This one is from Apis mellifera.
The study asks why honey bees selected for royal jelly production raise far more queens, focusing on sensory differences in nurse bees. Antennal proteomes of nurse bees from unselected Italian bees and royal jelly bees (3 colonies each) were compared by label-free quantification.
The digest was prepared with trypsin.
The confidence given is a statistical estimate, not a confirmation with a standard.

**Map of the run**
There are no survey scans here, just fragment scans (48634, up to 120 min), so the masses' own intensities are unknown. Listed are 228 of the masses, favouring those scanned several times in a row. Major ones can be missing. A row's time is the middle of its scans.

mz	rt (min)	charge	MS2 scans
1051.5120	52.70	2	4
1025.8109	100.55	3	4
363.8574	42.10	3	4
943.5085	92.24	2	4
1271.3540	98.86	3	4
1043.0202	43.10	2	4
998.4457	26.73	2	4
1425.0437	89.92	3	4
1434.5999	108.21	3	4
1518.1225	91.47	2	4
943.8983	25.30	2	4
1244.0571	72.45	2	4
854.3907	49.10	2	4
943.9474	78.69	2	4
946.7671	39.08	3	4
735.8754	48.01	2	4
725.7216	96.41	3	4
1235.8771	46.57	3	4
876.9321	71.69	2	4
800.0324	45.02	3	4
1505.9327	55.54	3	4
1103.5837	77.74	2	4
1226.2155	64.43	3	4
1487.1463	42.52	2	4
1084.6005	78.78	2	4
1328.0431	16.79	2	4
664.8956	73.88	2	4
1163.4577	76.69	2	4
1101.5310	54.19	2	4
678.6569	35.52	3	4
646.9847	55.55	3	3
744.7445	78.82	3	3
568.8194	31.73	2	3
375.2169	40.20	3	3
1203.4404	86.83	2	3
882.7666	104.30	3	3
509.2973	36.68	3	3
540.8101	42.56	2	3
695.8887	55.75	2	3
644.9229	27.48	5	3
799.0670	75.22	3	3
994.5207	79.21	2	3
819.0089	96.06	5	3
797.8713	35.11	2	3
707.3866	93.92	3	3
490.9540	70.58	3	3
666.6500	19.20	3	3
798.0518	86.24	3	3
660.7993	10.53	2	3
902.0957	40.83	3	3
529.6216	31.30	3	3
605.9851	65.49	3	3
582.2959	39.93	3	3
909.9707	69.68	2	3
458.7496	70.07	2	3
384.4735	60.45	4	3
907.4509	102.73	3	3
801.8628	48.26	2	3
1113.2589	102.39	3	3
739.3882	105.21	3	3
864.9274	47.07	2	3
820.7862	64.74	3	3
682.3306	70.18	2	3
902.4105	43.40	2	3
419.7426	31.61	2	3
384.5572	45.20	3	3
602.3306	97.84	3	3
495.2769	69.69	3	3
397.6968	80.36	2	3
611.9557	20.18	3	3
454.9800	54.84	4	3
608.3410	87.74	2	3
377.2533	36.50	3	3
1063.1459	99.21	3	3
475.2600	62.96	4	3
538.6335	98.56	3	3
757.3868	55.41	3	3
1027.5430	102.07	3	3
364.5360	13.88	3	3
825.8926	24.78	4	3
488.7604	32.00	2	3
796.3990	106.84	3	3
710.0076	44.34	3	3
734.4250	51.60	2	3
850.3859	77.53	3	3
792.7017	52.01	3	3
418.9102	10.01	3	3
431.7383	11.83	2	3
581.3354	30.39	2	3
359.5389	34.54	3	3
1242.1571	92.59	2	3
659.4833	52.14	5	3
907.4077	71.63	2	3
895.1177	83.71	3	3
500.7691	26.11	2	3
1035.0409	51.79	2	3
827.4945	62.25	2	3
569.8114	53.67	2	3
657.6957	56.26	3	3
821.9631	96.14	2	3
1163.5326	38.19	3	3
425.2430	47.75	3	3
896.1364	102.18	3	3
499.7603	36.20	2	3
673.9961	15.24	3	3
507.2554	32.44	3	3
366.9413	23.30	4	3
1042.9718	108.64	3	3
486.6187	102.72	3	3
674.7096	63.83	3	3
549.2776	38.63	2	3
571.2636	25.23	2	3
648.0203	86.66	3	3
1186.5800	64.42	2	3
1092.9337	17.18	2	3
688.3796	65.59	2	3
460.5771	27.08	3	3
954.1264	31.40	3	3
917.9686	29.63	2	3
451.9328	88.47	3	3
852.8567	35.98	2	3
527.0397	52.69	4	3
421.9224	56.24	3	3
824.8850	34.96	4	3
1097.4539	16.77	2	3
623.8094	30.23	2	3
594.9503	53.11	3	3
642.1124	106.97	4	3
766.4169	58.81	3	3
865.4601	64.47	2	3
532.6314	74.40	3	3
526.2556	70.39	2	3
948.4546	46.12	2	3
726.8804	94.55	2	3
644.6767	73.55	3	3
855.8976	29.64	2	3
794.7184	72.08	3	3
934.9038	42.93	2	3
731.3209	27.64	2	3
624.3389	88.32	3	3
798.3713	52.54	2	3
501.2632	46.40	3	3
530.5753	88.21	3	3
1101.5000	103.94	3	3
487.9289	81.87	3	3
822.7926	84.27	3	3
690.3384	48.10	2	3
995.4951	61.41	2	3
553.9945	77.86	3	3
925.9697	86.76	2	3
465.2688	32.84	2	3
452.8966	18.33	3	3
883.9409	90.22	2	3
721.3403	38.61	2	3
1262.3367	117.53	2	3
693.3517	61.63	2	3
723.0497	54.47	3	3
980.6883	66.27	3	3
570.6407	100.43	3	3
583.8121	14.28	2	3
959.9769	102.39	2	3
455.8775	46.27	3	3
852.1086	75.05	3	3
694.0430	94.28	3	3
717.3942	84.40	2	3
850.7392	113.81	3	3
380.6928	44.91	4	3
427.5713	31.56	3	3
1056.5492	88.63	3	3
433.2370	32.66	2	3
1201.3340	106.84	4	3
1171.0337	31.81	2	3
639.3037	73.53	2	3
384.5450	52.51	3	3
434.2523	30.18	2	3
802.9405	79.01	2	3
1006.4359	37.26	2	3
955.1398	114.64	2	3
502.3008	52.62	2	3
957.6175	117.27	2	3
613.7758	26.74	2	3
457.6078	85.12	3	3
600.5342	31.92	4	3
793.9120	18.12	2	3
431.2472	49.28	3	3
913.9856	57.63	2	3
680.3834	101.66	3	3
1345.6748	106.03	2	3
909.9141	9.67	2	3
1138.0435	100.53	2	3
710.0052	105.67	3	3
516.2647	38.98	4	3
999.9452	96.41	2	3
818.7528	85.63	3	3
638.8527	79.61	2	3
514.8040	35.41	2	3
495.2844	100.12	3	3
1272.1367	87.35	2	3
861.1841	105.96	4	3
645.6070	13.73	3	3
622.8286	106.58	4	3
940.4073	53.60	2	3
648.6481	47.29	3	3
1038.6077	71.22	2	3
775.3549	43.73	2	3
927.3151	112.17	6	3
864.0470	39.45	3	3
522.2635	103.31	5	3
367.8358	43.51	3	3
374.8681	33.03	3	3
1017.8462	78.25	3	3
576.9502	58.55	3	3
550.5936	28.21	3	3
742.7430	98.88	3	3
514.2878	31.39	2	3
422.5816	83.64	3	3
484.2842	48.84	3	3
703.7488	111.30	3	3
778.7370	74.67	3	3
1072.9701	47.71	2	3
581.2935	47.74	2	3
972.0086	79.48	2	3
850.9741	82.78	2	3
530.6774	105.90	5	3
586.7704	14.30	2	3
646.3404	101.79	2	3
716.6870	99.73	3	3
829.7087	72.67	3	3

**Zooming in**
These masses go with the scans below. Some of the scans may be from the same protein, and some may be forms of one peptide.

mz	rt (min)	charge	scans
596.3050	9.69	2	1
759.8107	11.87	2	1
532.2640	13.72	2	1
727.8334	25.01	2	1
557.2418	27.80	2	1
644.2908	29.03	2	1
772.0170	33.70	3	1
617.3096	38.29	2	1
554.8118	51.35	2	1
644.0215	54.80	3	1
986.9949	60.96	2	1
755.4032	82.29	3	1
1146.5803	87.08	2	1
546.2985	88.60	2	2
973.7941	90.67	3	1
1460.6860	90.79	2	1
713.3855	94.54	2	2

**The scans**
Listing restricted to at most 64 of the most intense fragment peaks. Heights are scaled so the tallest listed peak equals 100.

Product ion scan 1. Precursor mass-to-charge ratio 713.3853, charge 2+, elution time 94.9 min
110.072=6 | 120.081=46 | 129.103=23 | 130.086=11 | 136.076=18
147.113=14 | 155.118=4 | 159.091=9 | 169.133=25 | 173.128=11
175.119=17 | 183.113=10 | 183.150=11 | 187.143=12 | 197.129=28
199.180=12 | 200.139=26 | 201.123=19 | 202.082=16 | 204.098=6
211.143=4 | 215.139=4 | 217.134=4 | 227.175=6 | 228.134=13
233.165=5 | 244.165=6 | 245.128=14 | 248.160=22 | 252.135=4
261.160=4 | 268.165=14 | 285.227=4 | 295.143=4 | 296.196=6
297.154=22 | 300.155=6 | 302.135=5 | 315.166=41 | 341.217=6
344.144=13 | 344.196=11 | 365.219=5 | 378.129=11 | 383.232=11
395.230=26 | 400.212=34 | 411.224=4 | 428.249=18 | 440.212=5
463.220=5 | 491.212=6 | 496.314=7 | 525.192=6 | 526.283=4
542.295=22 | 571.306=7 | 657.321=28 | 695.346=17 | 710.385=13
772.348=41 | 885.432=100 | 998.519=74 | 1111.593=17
First choice: LSNLLLDDFFTK
Estimated confidence: 0.99
Protein: 6-phosphogluconate dehydrogenase, decarboxylating (552712, A0A7M7GZD5)
Fragment annotation:
147.113: y1
248.160: y2
395.230: y3
542.295: y4
657.321: y5
772.348: y6
885.432: y7
998.519: y8
1111.593: y9
201.123: b2
315.166: b3
428.249: b4
129.103: y1-18
130.086: y1-17
183.113: b2-18
297.154: b3-18
411.224: b4-17
173.128: a2
199.180: internal LL-28
200.139: internal NL-28
202.082: internal SN
227.175: internal LL
228.134: internal NL
295.143: internal FF
341.217: internal NLL
344.144: internal LDD
378.129: internal DDF
491.212: internal LDDF
120.081: imm F

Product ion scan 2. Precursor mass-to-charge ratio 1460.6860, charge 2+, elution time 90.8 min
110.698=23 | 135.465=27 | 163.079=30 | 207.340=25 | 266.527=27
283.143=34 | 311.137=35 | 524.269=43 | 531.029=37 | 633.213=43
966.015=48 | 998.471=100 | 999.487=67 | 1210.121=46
First choice: YFIEDEPISNSLNGINDPDYVETFK via the M+1 peak
Estimated confidence: 0.55
Protein: Uncharacterized protein LOC724126 (724126, A0A7M7LI86), if the peptide is right
Fragment annotation:
524.269: y4
998.471: y8
311.137: b2
283.143: a2

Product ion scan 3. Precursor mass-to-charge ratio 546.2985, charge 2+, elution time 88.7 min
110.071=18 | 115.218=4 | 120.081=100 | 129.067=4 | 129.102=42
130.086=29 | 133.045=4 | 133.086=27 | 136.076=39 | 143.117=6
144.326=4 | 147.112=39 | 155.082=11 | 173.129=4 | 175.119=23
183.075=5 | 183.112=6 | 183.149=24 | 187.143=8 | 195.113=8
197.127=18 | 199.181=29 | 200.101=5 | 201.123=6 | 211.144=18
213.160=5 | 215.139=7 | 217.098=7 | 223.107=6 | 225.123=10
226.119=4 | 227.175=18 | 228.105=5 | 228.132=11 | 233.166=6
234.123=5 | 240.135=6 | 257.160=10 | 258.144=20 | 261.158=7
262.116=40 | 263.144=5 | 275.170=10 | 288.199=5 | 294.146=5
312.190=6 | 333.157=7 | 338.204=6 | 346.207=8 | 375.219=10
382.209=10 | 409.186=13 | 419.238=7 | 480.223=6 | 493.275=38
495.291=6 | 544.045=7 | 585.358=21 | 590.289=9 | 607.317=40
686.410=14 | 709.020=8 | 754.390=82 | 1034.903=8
First choice: [Gln->pyro-Glu]-QLIFNFAQK
Estimated confidence: 0.99
Protein: Isovaleryl-CoA dehydrogenase, mitochondrial (LOC408288, A0A7M7GTY4)
Fragment annotation:
147.112: y1
275.170: y2
346.207: y3
493.275: y4
607.317: y5
754.390: y6
225.123: b2
338.204: b3
129.102: y1-18
130.086: y1-17
257.160: y2-18
258.144: y2-17
590.289: y5-17
197.127: a2
199.181: internal LI-28
200.101: internal AQ
227.175: internal LI
233.166: internal IF-28
234.123: internal FN-28
261.158: internal IF
262.116: internal FN
333.157: internal NFA
409.186: internal FNF
480.223: internal FNFA
120.081: imm F

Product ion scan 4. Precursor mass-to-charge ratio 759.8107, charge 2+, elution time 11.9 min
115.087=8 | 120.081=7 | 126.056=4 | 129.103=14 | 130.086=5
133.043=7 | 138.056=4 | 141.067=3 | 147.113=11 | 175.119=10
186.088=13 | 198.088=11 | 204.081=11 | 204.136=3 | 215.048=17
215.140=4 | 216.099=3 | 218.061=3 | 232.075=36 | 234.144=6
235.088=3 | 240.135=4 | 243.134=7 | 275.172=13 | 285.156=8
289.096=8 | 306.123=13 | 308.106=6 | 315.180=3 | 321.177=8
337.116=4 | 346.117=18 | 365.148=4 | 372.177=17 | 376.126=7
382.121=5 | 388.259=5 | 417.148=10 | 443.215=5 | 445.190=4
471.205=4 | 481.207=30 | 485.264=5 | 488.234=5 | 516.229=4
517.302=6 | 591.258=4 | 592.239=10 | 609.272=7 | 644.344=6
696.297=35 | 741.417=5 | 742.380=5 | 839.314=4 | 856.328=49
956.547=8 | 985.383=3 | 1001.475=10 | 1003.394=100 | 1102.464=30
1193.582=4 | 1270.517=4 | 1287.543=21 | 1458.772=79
First choice: AC[Carbamidomethyl]GQVFC[Carbamidomethyl]SQC[Carbamidomethyl]SSK
Estimated confidence: 0.99
Protein: Hepatocyte growth factor-regulated tyrosine kinase substrate (410510, A0A7M7TF70)
Fragment annotation:
147.113: y1
234.144: y2
321.177: y3
481.207: y4
696.297: y6
856.328: y7
1003.394: y8
1102.464: y9
1287.543: y11
232.075: b2
289.096: b3
129.103: y1-18
130.086: y1-17
591.258: y5-18
592.239: y5-17
985.383: y8-18
1270.517: y11-17
204.081: a2
186.088: internal GQ
198.088: internal SQ-18
216.099: internal SQ
218.061: internal C[Carbamidomethyl]G
285.156: internal GQV
308.106: internal FC[Carbamidomethyl]
346.117: internal C[Carbamidomethyl]GQ
376.126: internal C[Carbamidomethyl]SQ
120.081: imm F
133.043: imm C(cam)

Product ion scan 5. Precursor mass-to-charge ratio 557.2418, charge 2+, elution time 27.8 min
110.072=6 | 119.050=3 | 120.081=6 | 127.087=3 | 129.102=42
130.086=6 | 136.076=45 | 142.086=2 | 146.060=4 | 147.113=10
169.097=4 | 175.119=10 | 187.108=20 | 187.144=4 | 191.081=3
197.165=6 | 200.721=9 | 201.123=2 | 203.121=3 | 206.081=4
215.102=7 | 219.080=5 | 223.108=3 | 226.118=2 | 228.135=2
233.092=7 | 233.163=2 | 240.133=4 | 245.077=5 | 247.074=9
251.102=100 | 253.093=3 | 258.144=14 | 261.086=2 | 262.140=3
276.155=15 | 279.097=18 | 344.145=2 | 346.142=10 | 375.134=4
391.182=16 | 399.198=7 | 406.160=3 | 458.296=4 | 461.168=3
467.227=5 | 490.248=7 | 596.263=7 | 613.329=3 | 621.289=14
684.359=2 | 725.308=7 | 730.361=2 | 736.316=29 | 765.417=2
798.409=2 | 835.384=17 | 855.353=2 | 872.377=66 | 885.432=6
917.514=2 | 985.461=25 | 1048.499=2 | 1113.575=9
First choice: DYVDMVDEK
Estimated confidence: 0.99
Protein: Uncharacterized protein LOC724126 (724126, A0A7M7LI86)
Fragment annotation:
147.113: y1
276.155: y2
391.182: y3
490.248: y4
621.289: y5
736.316: y6
835.384: y7
279.097: b2
129.102: y1-18
130.086: y1-17
258.144: y2-18
261.086: b2-18
251.102: a2
187.108: internal VD-28
215.102: internal VD
219.080: internal DM-28
245.077: internal DE
247.074: internal DM
344.145: internal VDE
346.142: internal VDM
461.168: internal DMVD
136.076: imm Y
Probable co-eluting peptide: KIFEEYER [z=2] - y1 175.119, y3 467.227, y4 596.263, y5 725.308, y6 872.377, y7 985.461

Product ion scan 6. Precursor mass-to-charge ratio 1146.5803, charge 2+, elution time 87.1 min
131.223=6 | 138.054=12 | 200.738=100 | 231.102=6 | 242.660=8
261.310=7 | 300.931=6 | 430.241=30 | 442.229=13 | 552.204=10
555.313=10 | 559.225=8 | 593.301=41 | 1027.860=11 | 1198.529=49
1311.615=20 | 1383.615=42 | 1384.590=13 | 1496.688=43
First choice: AALDAIQILGGNGYINDYPTGR
Estimated confidence: 0.90
Protein: Isovaleryl-CoA dehydrogenase, mitochondrial (LOC408288, A0A7M7GTY4)
Fragment annotation:
430.241: y4
593.301: y5
1383.615: y13
1496.688: y14
442.229: b5
555.313: b6

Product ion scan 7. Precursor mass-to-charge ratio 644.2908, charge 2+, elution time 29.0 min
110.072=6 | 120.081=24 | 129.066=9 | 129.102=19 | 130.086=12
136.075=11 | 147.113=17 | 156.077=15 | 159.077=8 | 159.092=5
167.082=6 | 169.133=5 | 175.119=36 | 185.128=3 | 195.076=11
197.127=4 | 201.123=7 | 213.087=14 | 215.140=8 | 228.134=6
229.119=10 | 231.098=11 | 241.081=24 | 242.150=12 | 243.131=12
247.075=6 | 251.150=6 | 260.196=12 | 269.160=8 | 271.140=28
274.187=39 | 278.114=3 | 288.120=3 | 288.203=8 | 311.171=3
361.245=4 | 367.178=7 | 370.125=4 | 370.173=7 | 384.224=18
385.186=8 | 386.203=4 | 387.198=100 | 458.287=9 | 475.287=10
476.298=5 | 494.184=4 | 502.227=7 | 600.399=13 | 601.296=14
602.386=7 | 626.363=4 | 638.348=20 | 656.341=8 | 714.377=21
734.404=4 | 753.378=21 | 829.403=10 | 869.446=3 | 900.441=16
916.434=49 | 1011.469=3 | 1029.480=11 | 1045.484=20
First choice: EEEFDYNTIK
Estimated confidence: 0.99
Protein: Uncharacterized protein LOC724126 (724126, A0A7M7LI86)
Fragment annotation:
147.113: y1
260.196: y2
361.245: y3
475.287: y4
638.348: y5
753.378: y6
900.441: y7
1029.480: y8
129.102: y1-18
130.086: y1-17
311.171: y5-17^2
1011.469: y8-18
241.081: b2-18
370.125: b3-18
231.098: a2
494.184: internal DYNT
120.081: imm F
136.075: imm Y
Probable co-eluting peptide: GAIESDLVDPDR [z=2] - b2 129.066, y1 175.119, b3 242.150, y3 387.198, y4 502.227, y5 601.296, y6 714.377, y7 829.403, y8 916.434, y9 1045.484

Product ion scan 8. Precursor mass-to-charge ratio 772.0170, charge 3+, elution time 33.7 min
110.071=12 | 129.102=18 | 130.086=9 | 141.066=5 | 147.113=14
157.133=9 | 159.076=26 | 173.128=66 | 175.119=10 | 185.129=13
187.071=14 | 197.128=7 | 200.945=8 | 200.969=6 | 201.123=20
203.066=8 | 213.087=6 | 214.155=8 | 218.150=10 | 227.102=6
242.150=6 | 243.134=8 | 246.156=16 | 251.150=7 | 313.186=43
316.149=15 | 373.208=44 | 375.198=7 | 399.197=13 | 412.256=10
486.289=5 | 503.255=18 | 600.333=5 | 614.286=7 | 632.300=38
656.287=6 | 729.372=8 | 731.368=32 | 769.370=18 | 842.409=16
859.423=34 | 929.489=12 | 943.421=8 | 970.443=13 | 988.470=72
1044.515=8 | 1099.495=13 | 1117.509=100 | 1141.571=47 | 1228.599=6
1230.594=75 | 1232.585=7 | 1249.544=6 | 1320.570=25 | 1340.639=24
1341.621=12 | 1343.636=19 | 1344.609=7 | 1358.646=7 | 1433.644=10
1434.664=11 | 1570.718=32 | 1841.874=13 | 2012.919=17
First choice: DADGNSALHLAC[Carbamidomethyl]EENRVDEAK
Estimated confidence: 0.99
Protein: 26S proteasome non-ATPase regulatory subunit 10 (551954, A0A7M7R9X1)
Fragment annotation:
147.113: y1
218.150: y2
1249.544: y10
1320.570: y11
1433.644: y12
1570.718: y13
842.409: y14^2
1841.874: y16
2012.919: y18
187.071: b2
129.102: y1-18
130.086: y1-17
201.123: y2-17
159.076: a2
110.071: imm H

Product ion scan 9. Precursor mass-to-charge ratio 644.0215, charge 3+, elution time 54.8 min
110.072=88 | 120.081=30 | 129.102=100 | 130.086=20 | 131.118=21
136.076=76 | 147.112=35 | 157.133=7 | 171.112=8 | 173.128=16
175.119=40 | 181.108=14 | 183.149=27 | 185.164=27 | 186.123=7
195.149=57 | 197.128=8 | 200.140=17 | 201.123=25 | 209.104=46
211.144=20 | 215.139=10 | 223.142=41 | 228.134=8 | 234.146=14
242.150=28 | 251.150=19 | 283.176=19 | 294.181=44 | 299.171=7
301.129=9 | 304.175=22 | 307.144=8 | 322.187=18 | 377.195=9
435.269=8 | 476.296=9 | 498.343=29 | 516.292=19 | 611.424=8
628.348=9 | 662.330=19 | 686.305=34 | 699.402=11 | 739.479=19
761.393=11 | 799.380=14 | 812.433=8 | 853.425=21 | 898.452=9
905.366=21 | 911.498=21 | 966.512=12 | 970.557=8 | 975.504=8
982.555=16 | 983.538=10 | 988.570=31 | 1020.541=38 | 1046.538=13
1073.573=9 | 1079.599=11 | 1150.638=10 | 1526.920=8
First choice: LQADISPGKPNTMIAVFK
Estimated confidence: 0.65
Protein: Calcium-binding mitochondrial carrier protein SCaMC-2 isoform X1 (LOC551976, A0A7M7MWB6), if the peptide is right
Fragment annotation:
147.112: y1
294.181: y2
197.128: y3^2
1020.541: y9
242.150: b2
129.102: y1-18
130.086: y1-17
120.081: imm F

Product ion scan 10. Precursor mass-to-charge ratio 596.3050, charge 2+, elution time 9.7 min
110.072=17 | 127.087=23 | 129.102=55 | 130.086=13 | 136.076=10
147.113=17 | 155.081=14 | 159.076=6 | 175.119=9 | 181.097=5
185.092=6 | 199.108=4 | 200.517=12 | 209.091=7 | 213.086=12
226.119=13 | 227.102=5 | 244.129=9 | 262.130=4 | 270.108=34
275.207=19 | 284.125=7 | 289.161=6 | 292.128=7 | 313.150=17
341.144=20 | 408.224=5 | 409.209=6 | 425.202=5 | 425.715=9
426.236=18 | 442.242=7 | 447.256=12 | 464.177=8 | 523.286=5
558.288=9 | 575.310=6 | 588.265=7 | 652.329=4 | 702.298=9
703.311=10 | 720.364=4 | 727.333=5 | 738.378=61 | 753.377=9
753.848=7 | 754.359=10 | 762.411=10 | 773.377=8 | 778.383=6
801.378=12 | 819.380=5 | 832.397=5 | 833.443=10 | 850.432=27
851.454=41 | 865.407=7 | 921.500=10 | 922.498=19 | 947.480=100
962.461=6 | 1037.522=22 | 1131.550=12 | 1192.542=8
First choice: GPDAIYQGDKK
Estimated confidence: 0.99
Protein: 6-phosphogluconate dehydrogenase, decarboxylating (552712, A0A7M7GZD5)
Fragment annotation:
147.113: y1
275.207: y2
447.256: y4
575.310: y5
738.378: y6
851.454: y7
426.236: y7^2
922.498: y8
1037.522: y9
155.081: b2
270.108: b3
341.144: b4
129.102: y1-18
130.086: y1-17
558.288: y5-17
720.364: y6-18
833.443: y7-18
727.333: b7-18
127.087: a2
313.150: a4
185.092: internal PD-28
213.086: internal PD
244.129: internal DK
284.125: internal PDA
292.128: internal YQ
464.177: internal YQGD
136.076: imm Y

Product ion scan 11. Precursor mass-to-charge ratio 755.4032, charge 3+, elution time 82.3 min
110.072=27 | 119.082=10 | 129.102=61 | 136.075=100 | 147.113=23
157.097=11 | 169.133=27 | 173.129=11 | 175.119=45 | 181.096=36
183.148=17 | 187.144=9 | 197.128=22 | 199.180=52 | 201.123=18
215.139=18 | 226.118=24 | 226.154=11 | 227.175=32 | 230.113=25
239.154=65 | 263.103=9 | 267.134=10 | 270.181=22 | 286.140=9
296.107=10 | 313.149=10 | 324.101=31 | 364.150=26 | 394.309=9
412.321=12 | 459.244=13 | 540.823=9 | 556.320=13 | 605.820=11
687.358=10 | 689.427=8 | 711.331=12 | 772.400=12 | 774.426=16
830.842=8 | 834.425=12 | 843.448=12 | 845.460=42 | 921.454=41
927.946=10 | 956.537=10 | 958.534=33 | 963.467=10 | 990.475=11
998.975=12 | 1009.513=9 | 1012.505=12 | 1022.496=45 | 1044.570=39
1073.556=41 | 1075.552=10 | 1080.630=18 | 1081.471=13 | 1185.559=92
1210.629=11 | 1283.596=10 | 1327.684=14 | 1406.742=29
First choice: TQTLSIVDPVHDIAFAPNLGR
Estimated confidence: 0.90
Protein: Nucleoporin SEH1 isoform X1 (413365, A0A7M7R6L2)
Fragment annotation:
175.119: y1
556.320: y5
774.426: y7
845.460: y8
1210.629: y11
605.820: y11^2
1406.742: y13
230.113: b2
313.149: b3-18
110.072: imm H
Probable co-eluting peptide: YC[Carbamidomethyl]YTSFLDFHR [z=2] - b2 324.101, y3 459.244, y5 687.358, y6 834.425, y7 921.454, y9 1185.559

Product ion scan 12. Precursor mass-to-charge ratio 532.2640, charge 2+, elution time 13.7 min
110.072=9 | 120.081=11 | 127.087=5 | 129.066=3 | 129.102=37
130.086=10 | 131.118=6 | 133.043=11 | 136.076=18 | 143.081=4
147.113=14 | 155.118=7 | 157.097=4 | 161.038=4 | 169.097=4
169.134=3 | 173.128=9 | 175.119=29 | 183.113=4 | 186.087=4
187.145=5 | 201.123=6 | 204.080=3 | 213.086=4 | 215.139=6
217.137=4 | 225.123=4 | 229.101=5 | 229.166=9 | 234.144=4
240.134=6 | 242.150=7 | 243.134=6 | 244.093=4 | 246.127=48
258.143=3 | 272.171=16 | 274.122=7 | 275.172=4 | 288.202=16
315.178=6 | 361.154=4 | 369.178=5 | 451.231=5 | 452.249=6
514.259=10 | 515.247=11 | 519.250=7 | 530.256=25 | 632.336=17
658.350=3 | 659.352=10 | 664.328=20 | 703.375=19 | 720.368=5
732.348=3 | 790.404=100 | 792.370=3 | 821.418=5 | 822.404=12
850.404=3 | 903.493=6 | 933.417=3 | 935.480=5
First choice: C[Carbamidomethyl]LSALQSER
Estimated confidence: 0.99
Protein: 6-phosphogluconate dehydrogenase, decarboxylating (552712, A0A7M7GZD5)
Fragment annotation:
175.119: y1
519.250: y4
632.336: y5
703.375: y6
790.404: y7
903.493: y8
452.249: y8^2
274.122: b2
361.154: b3
133.043: a1
246.127: a2

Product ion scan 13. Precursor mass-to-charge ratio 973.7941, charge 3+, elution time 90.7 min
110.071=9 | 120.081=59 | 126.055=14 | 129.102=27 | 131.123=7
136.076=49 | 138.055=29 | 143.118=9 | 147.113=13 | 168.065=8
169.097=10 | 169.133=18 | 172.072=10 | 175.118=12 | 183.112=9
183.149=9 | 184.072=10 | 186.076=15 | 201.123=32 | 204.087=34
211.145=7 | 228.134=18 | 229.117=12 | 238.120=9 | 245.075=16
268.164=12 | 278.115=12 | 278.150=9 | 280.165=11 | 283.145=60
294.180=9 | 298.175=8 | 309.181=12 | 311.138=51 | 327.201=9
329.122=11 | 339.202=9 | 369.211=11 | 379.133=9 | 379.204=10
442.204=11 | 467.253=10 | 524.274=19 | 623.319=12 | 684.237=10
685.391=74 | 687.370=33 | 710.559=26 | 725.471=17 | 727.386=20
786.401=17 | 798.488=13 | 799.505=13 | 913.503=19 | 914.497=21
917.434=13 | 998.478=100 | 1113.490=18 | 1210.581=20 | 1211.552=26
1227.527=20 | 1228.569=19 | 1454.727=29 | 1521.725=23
First choice: YFIEDEPISNSLNGINDPDYVETFK
Estimated confidence: 0.90
Protein: Uncharacterized protein LOC724126 (724126, A0A7M7LI86)
Fragment annotation:
147.113: y1
294.180: y2
524.274: y4
786.401: y6
998.478: y8
311.138: b2
129.102: y1-18
283.145: a2
280.165: internal PIS-18
298.175: internal PIS
120.081: imm F
136.076: imm Y

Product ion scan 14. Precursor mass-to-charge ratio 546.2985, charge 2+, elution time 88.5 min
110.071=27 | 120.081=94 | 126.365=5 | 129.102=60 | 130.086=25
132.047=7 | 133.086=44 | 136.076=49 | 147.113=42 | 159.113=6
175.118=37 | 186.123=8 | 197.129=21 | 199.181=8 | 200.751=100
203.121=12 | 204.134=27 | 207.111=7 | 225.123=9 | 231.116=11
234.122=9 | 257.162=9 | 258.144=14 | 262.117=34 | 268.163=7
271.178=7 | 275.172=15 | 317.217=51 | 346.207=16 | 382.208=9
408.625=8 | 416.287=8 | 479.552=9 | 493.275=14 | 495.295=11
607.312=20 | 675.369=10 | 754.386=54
The same precursor as scan 3 and at about the same time. The peaks in common include scan 3's b2, y1, y2, y3, y4, y5 and y6.
First choice: [Gln->pyro-Glu]-QLIFNFAQK
Estimated confidence: 0.99
Protein: Isovaleryl-CoA dehydrogenase, mitochondrial (LOC408288, A0A7M7GTY4)
Fragment annotation:
147.113: y1
275.172: y2
346.207: y3
493.275: y4
607.312: y5
754.386: y6
225.123: b2
129.102: y1-18
130.086: y1-17
257.162: y2-18
258.144: y2-17
207.111: b2-18
197.129: a2
120.081: imm F

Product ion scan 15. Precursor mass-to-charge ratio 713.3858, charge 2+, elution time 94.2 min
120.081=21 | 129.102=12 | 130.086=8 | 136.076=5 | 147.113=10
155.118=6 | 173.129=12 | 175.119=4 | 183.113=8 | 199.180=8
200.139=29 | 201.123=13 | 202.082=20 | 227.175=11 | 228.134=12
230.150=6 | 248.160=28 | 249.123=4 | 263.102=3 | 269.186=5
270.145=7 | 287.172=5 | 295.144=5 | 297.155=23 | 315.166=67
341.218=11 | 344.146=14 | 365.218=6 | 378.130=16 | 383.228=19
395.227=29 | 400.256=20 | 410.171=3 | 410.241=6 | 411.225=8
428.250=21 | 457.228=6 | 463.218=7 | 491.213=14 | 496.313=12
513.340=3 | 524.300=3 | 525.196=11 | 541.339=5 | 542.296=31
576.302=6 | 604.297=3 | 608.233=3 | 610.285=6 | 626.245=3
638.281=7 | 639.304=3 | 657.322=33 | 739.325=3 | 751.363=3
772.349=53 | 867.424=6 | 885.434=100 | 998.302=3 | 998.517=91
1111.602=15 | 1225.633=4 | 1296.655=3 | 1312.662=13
The same precursor as scan 1. Recurring here: that scan's y2, y3, y4, y5, y6, y7, y8 and y9.
First choice: LSNLLLDDFFTK
Estimated confidence: 0.99
Protein: 6-phosphogluconate dehydrogenase, decarboxylating (552712, A0A7M7GZD5)
Fragment annotation:
147.113: y1
248.160: y2
395.227: y3
542.296: y4
657.322: y5
772.349: y6
885.434: y7
998.517: y8
1111.602: y9
1225.633: y10
201.123: b2
315.166: b3
428.250: b4
541.339: b5
129.102: y1-18
130.086: y1-17
230.150: y2-18
867.424: y7-18
183.113: b2-18
297.155: b3-18
410.241: b4-18
411.225: b4-17
173.129: a2
287.172: a3
400.256: a4
513.340: a5
199.180: internal LL-28
200.139: internal NL-28
202.082: internal SN
227.175: internal LL
228.134: internal NL
249.123: internal FT
263.102: internal DF
295.144: internal FF
341.218: internal NLL
344.146: internal LDD
378.130: internal DDF
410.171: internal DFF
457.228: internal LLDD
491.213: internal LDDF
525.196: internal DDFF
120.081: imm F

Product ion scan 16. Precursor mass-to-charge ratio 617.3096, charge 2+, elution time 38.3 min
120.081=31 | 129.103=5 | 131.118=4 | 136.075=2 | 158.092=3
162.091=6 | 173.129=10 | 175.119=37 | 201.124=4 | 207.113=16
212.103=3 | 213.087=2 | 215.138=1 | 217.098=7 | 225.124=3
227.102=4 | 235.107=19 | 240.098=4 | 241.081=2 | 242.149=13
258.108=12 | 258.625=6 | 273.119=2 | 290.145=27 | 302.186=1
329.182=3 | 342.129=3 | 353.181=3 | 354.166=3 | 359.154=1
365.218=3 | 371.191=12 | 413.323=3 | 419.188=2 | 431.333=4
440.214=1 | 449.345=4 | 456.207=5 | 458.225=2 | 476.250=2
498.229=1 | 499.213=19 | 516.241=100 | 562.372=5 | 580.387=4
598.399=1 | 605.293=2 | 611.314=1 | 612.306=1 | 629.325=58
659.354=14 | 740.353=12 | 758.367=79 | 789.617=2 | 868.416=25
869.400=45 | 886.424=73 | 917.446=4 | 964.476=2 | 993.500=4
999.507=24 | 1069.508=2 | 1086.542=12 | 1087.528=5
First choice: FSIQEIPEDR
Estimated confidence: 0.99
Protein: Uncharacterized protein LOC724126 (724126, A0A7M7LI86)
Fragment annotation:
175.119: y1
290.145: y2
419.188: y3
516.241: y4
629.325: y5
758.367: y6
886.424: y7
999.507: y8
1086.542: y9
235.107: b2
476.250: b4
605.293: b5
158.092: y1-17
273.119: y2-17
498.229: y4-18
499.213: y4-17
611.314: y5-18
740.353: y6-18
868.416: y7-18
869.400: y7-17
1069.508: y9-17
217.098: b2-18
207.113: a2
173.129: internal SI-28
201.124: internal SI
227.102: internal PE
240.098: internal QE-18
242.149: internal IQ
258.108: internal QE
329.182: internal SIQ
342.129: internal PED
353.181: internal IQE-18
371.191: internal IQE
458.225: internal SIQE
120.081: imm F

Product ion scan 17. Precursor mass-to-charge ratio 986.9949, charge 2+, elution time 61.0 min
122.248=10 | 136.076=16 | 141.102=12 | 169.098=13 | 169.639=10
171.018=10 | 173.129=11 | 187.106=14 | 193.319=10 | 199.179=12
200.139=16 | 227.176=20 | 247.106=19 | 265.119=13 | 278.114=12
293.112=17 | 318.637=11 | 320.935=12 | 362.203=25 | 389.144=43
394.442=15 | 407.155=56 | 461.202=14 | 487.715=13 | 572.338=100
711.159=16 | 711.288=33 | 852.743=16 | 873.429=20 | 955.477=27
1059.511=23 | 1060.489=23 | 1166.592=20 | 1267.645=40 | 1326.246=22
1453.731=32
First choice: EYNISVTSTAFTSPISQK
Estimated confidence: 0.90
Protein: Uncharacterized protein LOC724126 (724126, A0A7M7LI86)
Fragment annotation:
362.203: y3
572.338: y5
1166.592: y11
1267.645: y12
293.112: b2
407.155: b3
389.144: b3-18
265.119: a2
169.098: internal SV-18
187.106: internal SV
278.114: internal YN
136.076: imm Y

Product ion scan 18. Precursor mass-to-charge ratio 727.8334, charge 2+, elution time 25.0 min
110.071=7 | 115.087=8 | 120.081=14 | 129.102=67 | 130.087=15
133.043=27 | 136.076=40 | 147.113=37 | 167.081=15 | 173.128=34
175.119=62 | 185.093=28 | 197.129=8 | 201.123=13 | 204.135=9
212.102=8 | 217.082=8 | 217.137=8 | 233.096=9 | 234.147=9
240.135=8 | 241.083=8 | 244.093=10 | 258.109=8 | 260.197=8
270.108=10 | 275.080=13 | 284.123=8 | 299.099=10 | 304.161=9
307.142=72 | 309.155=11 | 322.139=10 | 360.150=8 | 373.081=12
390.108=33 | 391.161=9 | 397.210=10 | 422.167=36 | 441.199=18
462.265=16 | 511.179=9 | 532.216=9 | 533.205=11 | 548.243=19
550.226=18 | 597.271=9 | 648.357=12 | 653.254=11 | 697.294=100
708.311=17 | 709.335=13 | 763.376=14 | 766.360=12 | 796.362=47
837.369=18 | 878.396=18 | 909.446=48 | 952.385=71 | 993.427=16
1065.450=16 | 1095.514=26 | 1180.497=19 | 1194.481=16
First choice: GSNTGELVFQDC[Carbamidomethyl]K
Estimated confidence: 0.99
Protein: Isovaleryl-CoA dehydrogenase, mitochondrial (LOC408288, A0A7M7GTY4)
Fragment annotation:
147.113: y1
307.142: y2
422.167: y3
550.226: y4
697.294: y5
796.362: y6
909.446: y7
1095.514: y9
360.150: b4
129.102: y1-18
130.087: y1-17
532.216: y4-18
533.205: y4-17
391.161: internal FQD
120.081: imm F
133.043: imm C(cam)
Probable co-eluting peptide: C[Carbamidomethyl]NDIDEC[Carbamidomethyl]EIMR [z=2] - y1 175.119, b2 275.080, b3 390.108, y5 708.311, y7 952.385, y9 1180.497

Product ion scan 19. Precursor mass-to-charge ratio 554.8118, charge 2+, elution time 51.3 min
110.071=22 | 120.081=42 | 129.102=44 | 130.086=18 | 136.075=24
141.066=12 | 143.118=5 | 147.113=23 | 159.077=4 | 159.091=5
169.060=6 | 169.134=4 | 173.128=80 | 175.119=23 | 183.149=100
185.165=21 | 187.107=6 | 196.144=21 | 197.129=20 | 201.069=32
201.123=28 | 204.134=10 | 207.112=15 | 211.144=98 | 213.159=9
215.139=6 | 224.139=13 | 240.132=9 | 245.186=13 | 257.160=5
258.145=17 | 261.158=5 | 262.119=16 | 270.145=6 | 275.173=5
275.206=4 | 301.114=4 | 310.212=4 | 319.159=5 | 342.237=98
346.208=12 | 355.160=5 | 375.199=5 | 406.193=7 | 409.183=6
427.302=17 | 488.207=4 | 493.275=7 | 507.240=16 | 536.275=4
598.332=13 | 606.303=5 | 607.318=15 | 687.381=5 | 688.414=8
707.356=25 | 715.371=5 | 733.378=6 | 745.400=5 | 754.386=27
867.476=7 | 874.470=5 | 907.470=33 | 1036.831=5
Against scan 3, this peptide measures about 17.03 Da heavier. Shared peaks include scan 3's y1, y2, y3, y4, y5 and y6.
First choice: QLIFNFAQK
Estimated confidence: 0.99
Protein: Isovaleryl-CoA dehydrogenase, mitochondrial (LOC408288, A0A7M7GTY4)
Fragment annotation:
147.113: y1
275.173: y2
346.208: y3
493.275: y4
607.318: y5
754.386: y6
867.476: y7
129.102: y1-18
130.086: y1-17
257.160: y2-18
258.145: y2-17
224.139: b2-18
598.332: b5-18
745.400: b6-18
120.081: imm F

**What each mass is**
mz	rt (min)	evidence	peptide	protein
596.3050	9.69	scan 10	GPDAIYQGDKK	6-phosphogluconate dehydrogenase, decarboxylating (A0A7M7GZD5)
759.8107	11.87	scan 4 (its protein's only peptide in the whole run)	AC[Carbamidomethyl]GQVFC[Carbamidomethyl]SQC[Carbamidomethyl]SSK	Hepatocyte growth factor-regulated tyrosine kinase substrate (A0A7M7TF70) (rests on one peptide)
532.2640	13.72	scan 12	C[Carbamidomethyl]LSALQSER	6-phosphogluconate dehydrogenase, decarboxylating (A0A7M7GZD5)
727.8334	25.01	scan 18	GSNTGELVFQDC[Carbamidomethyl]K	Isovaleryl-CoA dehydrogenase, mitochondrial (A0A7M7GTY4)
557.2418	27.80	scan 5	DYVDMVDEK	Uncharacterized protein LOC724126 (A0A7M7LI86)
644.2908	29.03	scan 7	EEEFDYNTIK	Uncharacterized protein LOC724126 (A0A7M7LI86)
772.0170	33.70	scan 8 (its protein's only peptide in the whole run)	DADGNSALHLAC[Carbamidomethyl]EENRVDEAK	26S proteasome non-ATPase regulatory subunit 10 (A0A7M7R9X1) (rests on one peptide)
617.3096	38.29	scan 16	FSIQEIPEDR	Uncharacterized protein LOC724126 (A0A7M7LI86)
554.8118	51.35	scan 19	QLIFNFAQK	Isovaleryl-CoA dehydrogenase, mitochondrial (A0A7M7GTY4)
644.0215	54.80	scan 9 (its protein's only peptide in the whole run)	LQADISPGKPNTMIAVFK (uncertain)	Calcium-binding mitochondrial carrier protein SCaMC-2 isoform X1 (A0A7M7MWB6), if the peptide is right (rests on one peptide)
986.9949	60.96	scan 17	EYNISVTSTAFTSPISQK	Uncharacterized protein LOC724126 (A0A7M7LI86)
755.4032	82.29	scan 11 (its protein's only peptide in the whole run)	TQTLSIVDPVHDIAFAPNLGR	Nucleoporin SEH1 isoform X1 (A0A7M7R6L2) (rests on one peptide)
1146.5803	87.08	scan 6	AALDAIQILGGNGYINDYPTGR	Isovaleryl-CoA dehydrogenase, mitochondrial (A0A7M7GTY4)
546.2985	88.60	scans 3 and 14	[Gln->pyro-Glu]-QLIFNFAQK	Isovaleryl-CoA dehydrogenase, mitochondrial (A0A7M7GTY4)
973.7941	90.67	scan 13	YFIEDEPISNSLNGINDPDYVETFK	Uncharacterized protein LOC724126 (A0A7M7LI86)
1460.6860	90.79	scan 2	YFIEDEPISNSLNGINDPDYVETFK via the M+1 peak (uncertain)	Uncharacterized protein LOC724126 (A0A7M7LI86), if the peptide is right
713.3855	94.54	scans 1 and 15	LSNLLLDDFFTK	6-phosphogluconate dehydrogenase, decarboxylating (A0A7M7GZD5)

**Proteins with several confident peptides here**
- Scans 1, 10, 12 and 15: 3 peptides of 6-phosphogluconate dehydrogenase, decarboxylating (552712, A0A7M7GZD5). These scans cover residues 289-297, 306-316 and 385-396 of its 482 residues.
- Scans 3, 6, 14, 18 and 19: 3 peptides of Isovaleryl-CoA dehydrogenase, mitochondrial (LOC408288, A0A7M7GTY4). These scans cover residues 50-58, 246-258 and 370-391 of its 422 residues.
- Scans 5, 7, 13, 16 and 17: 5 peptides of Uncharacterized protein LOC724126 (724126, A0A7M7LI86). These scans cover residues 37-46, 57-81, 120-129, 189-206 and 220-228 of its 249 residues. Scan 2 may belong here too.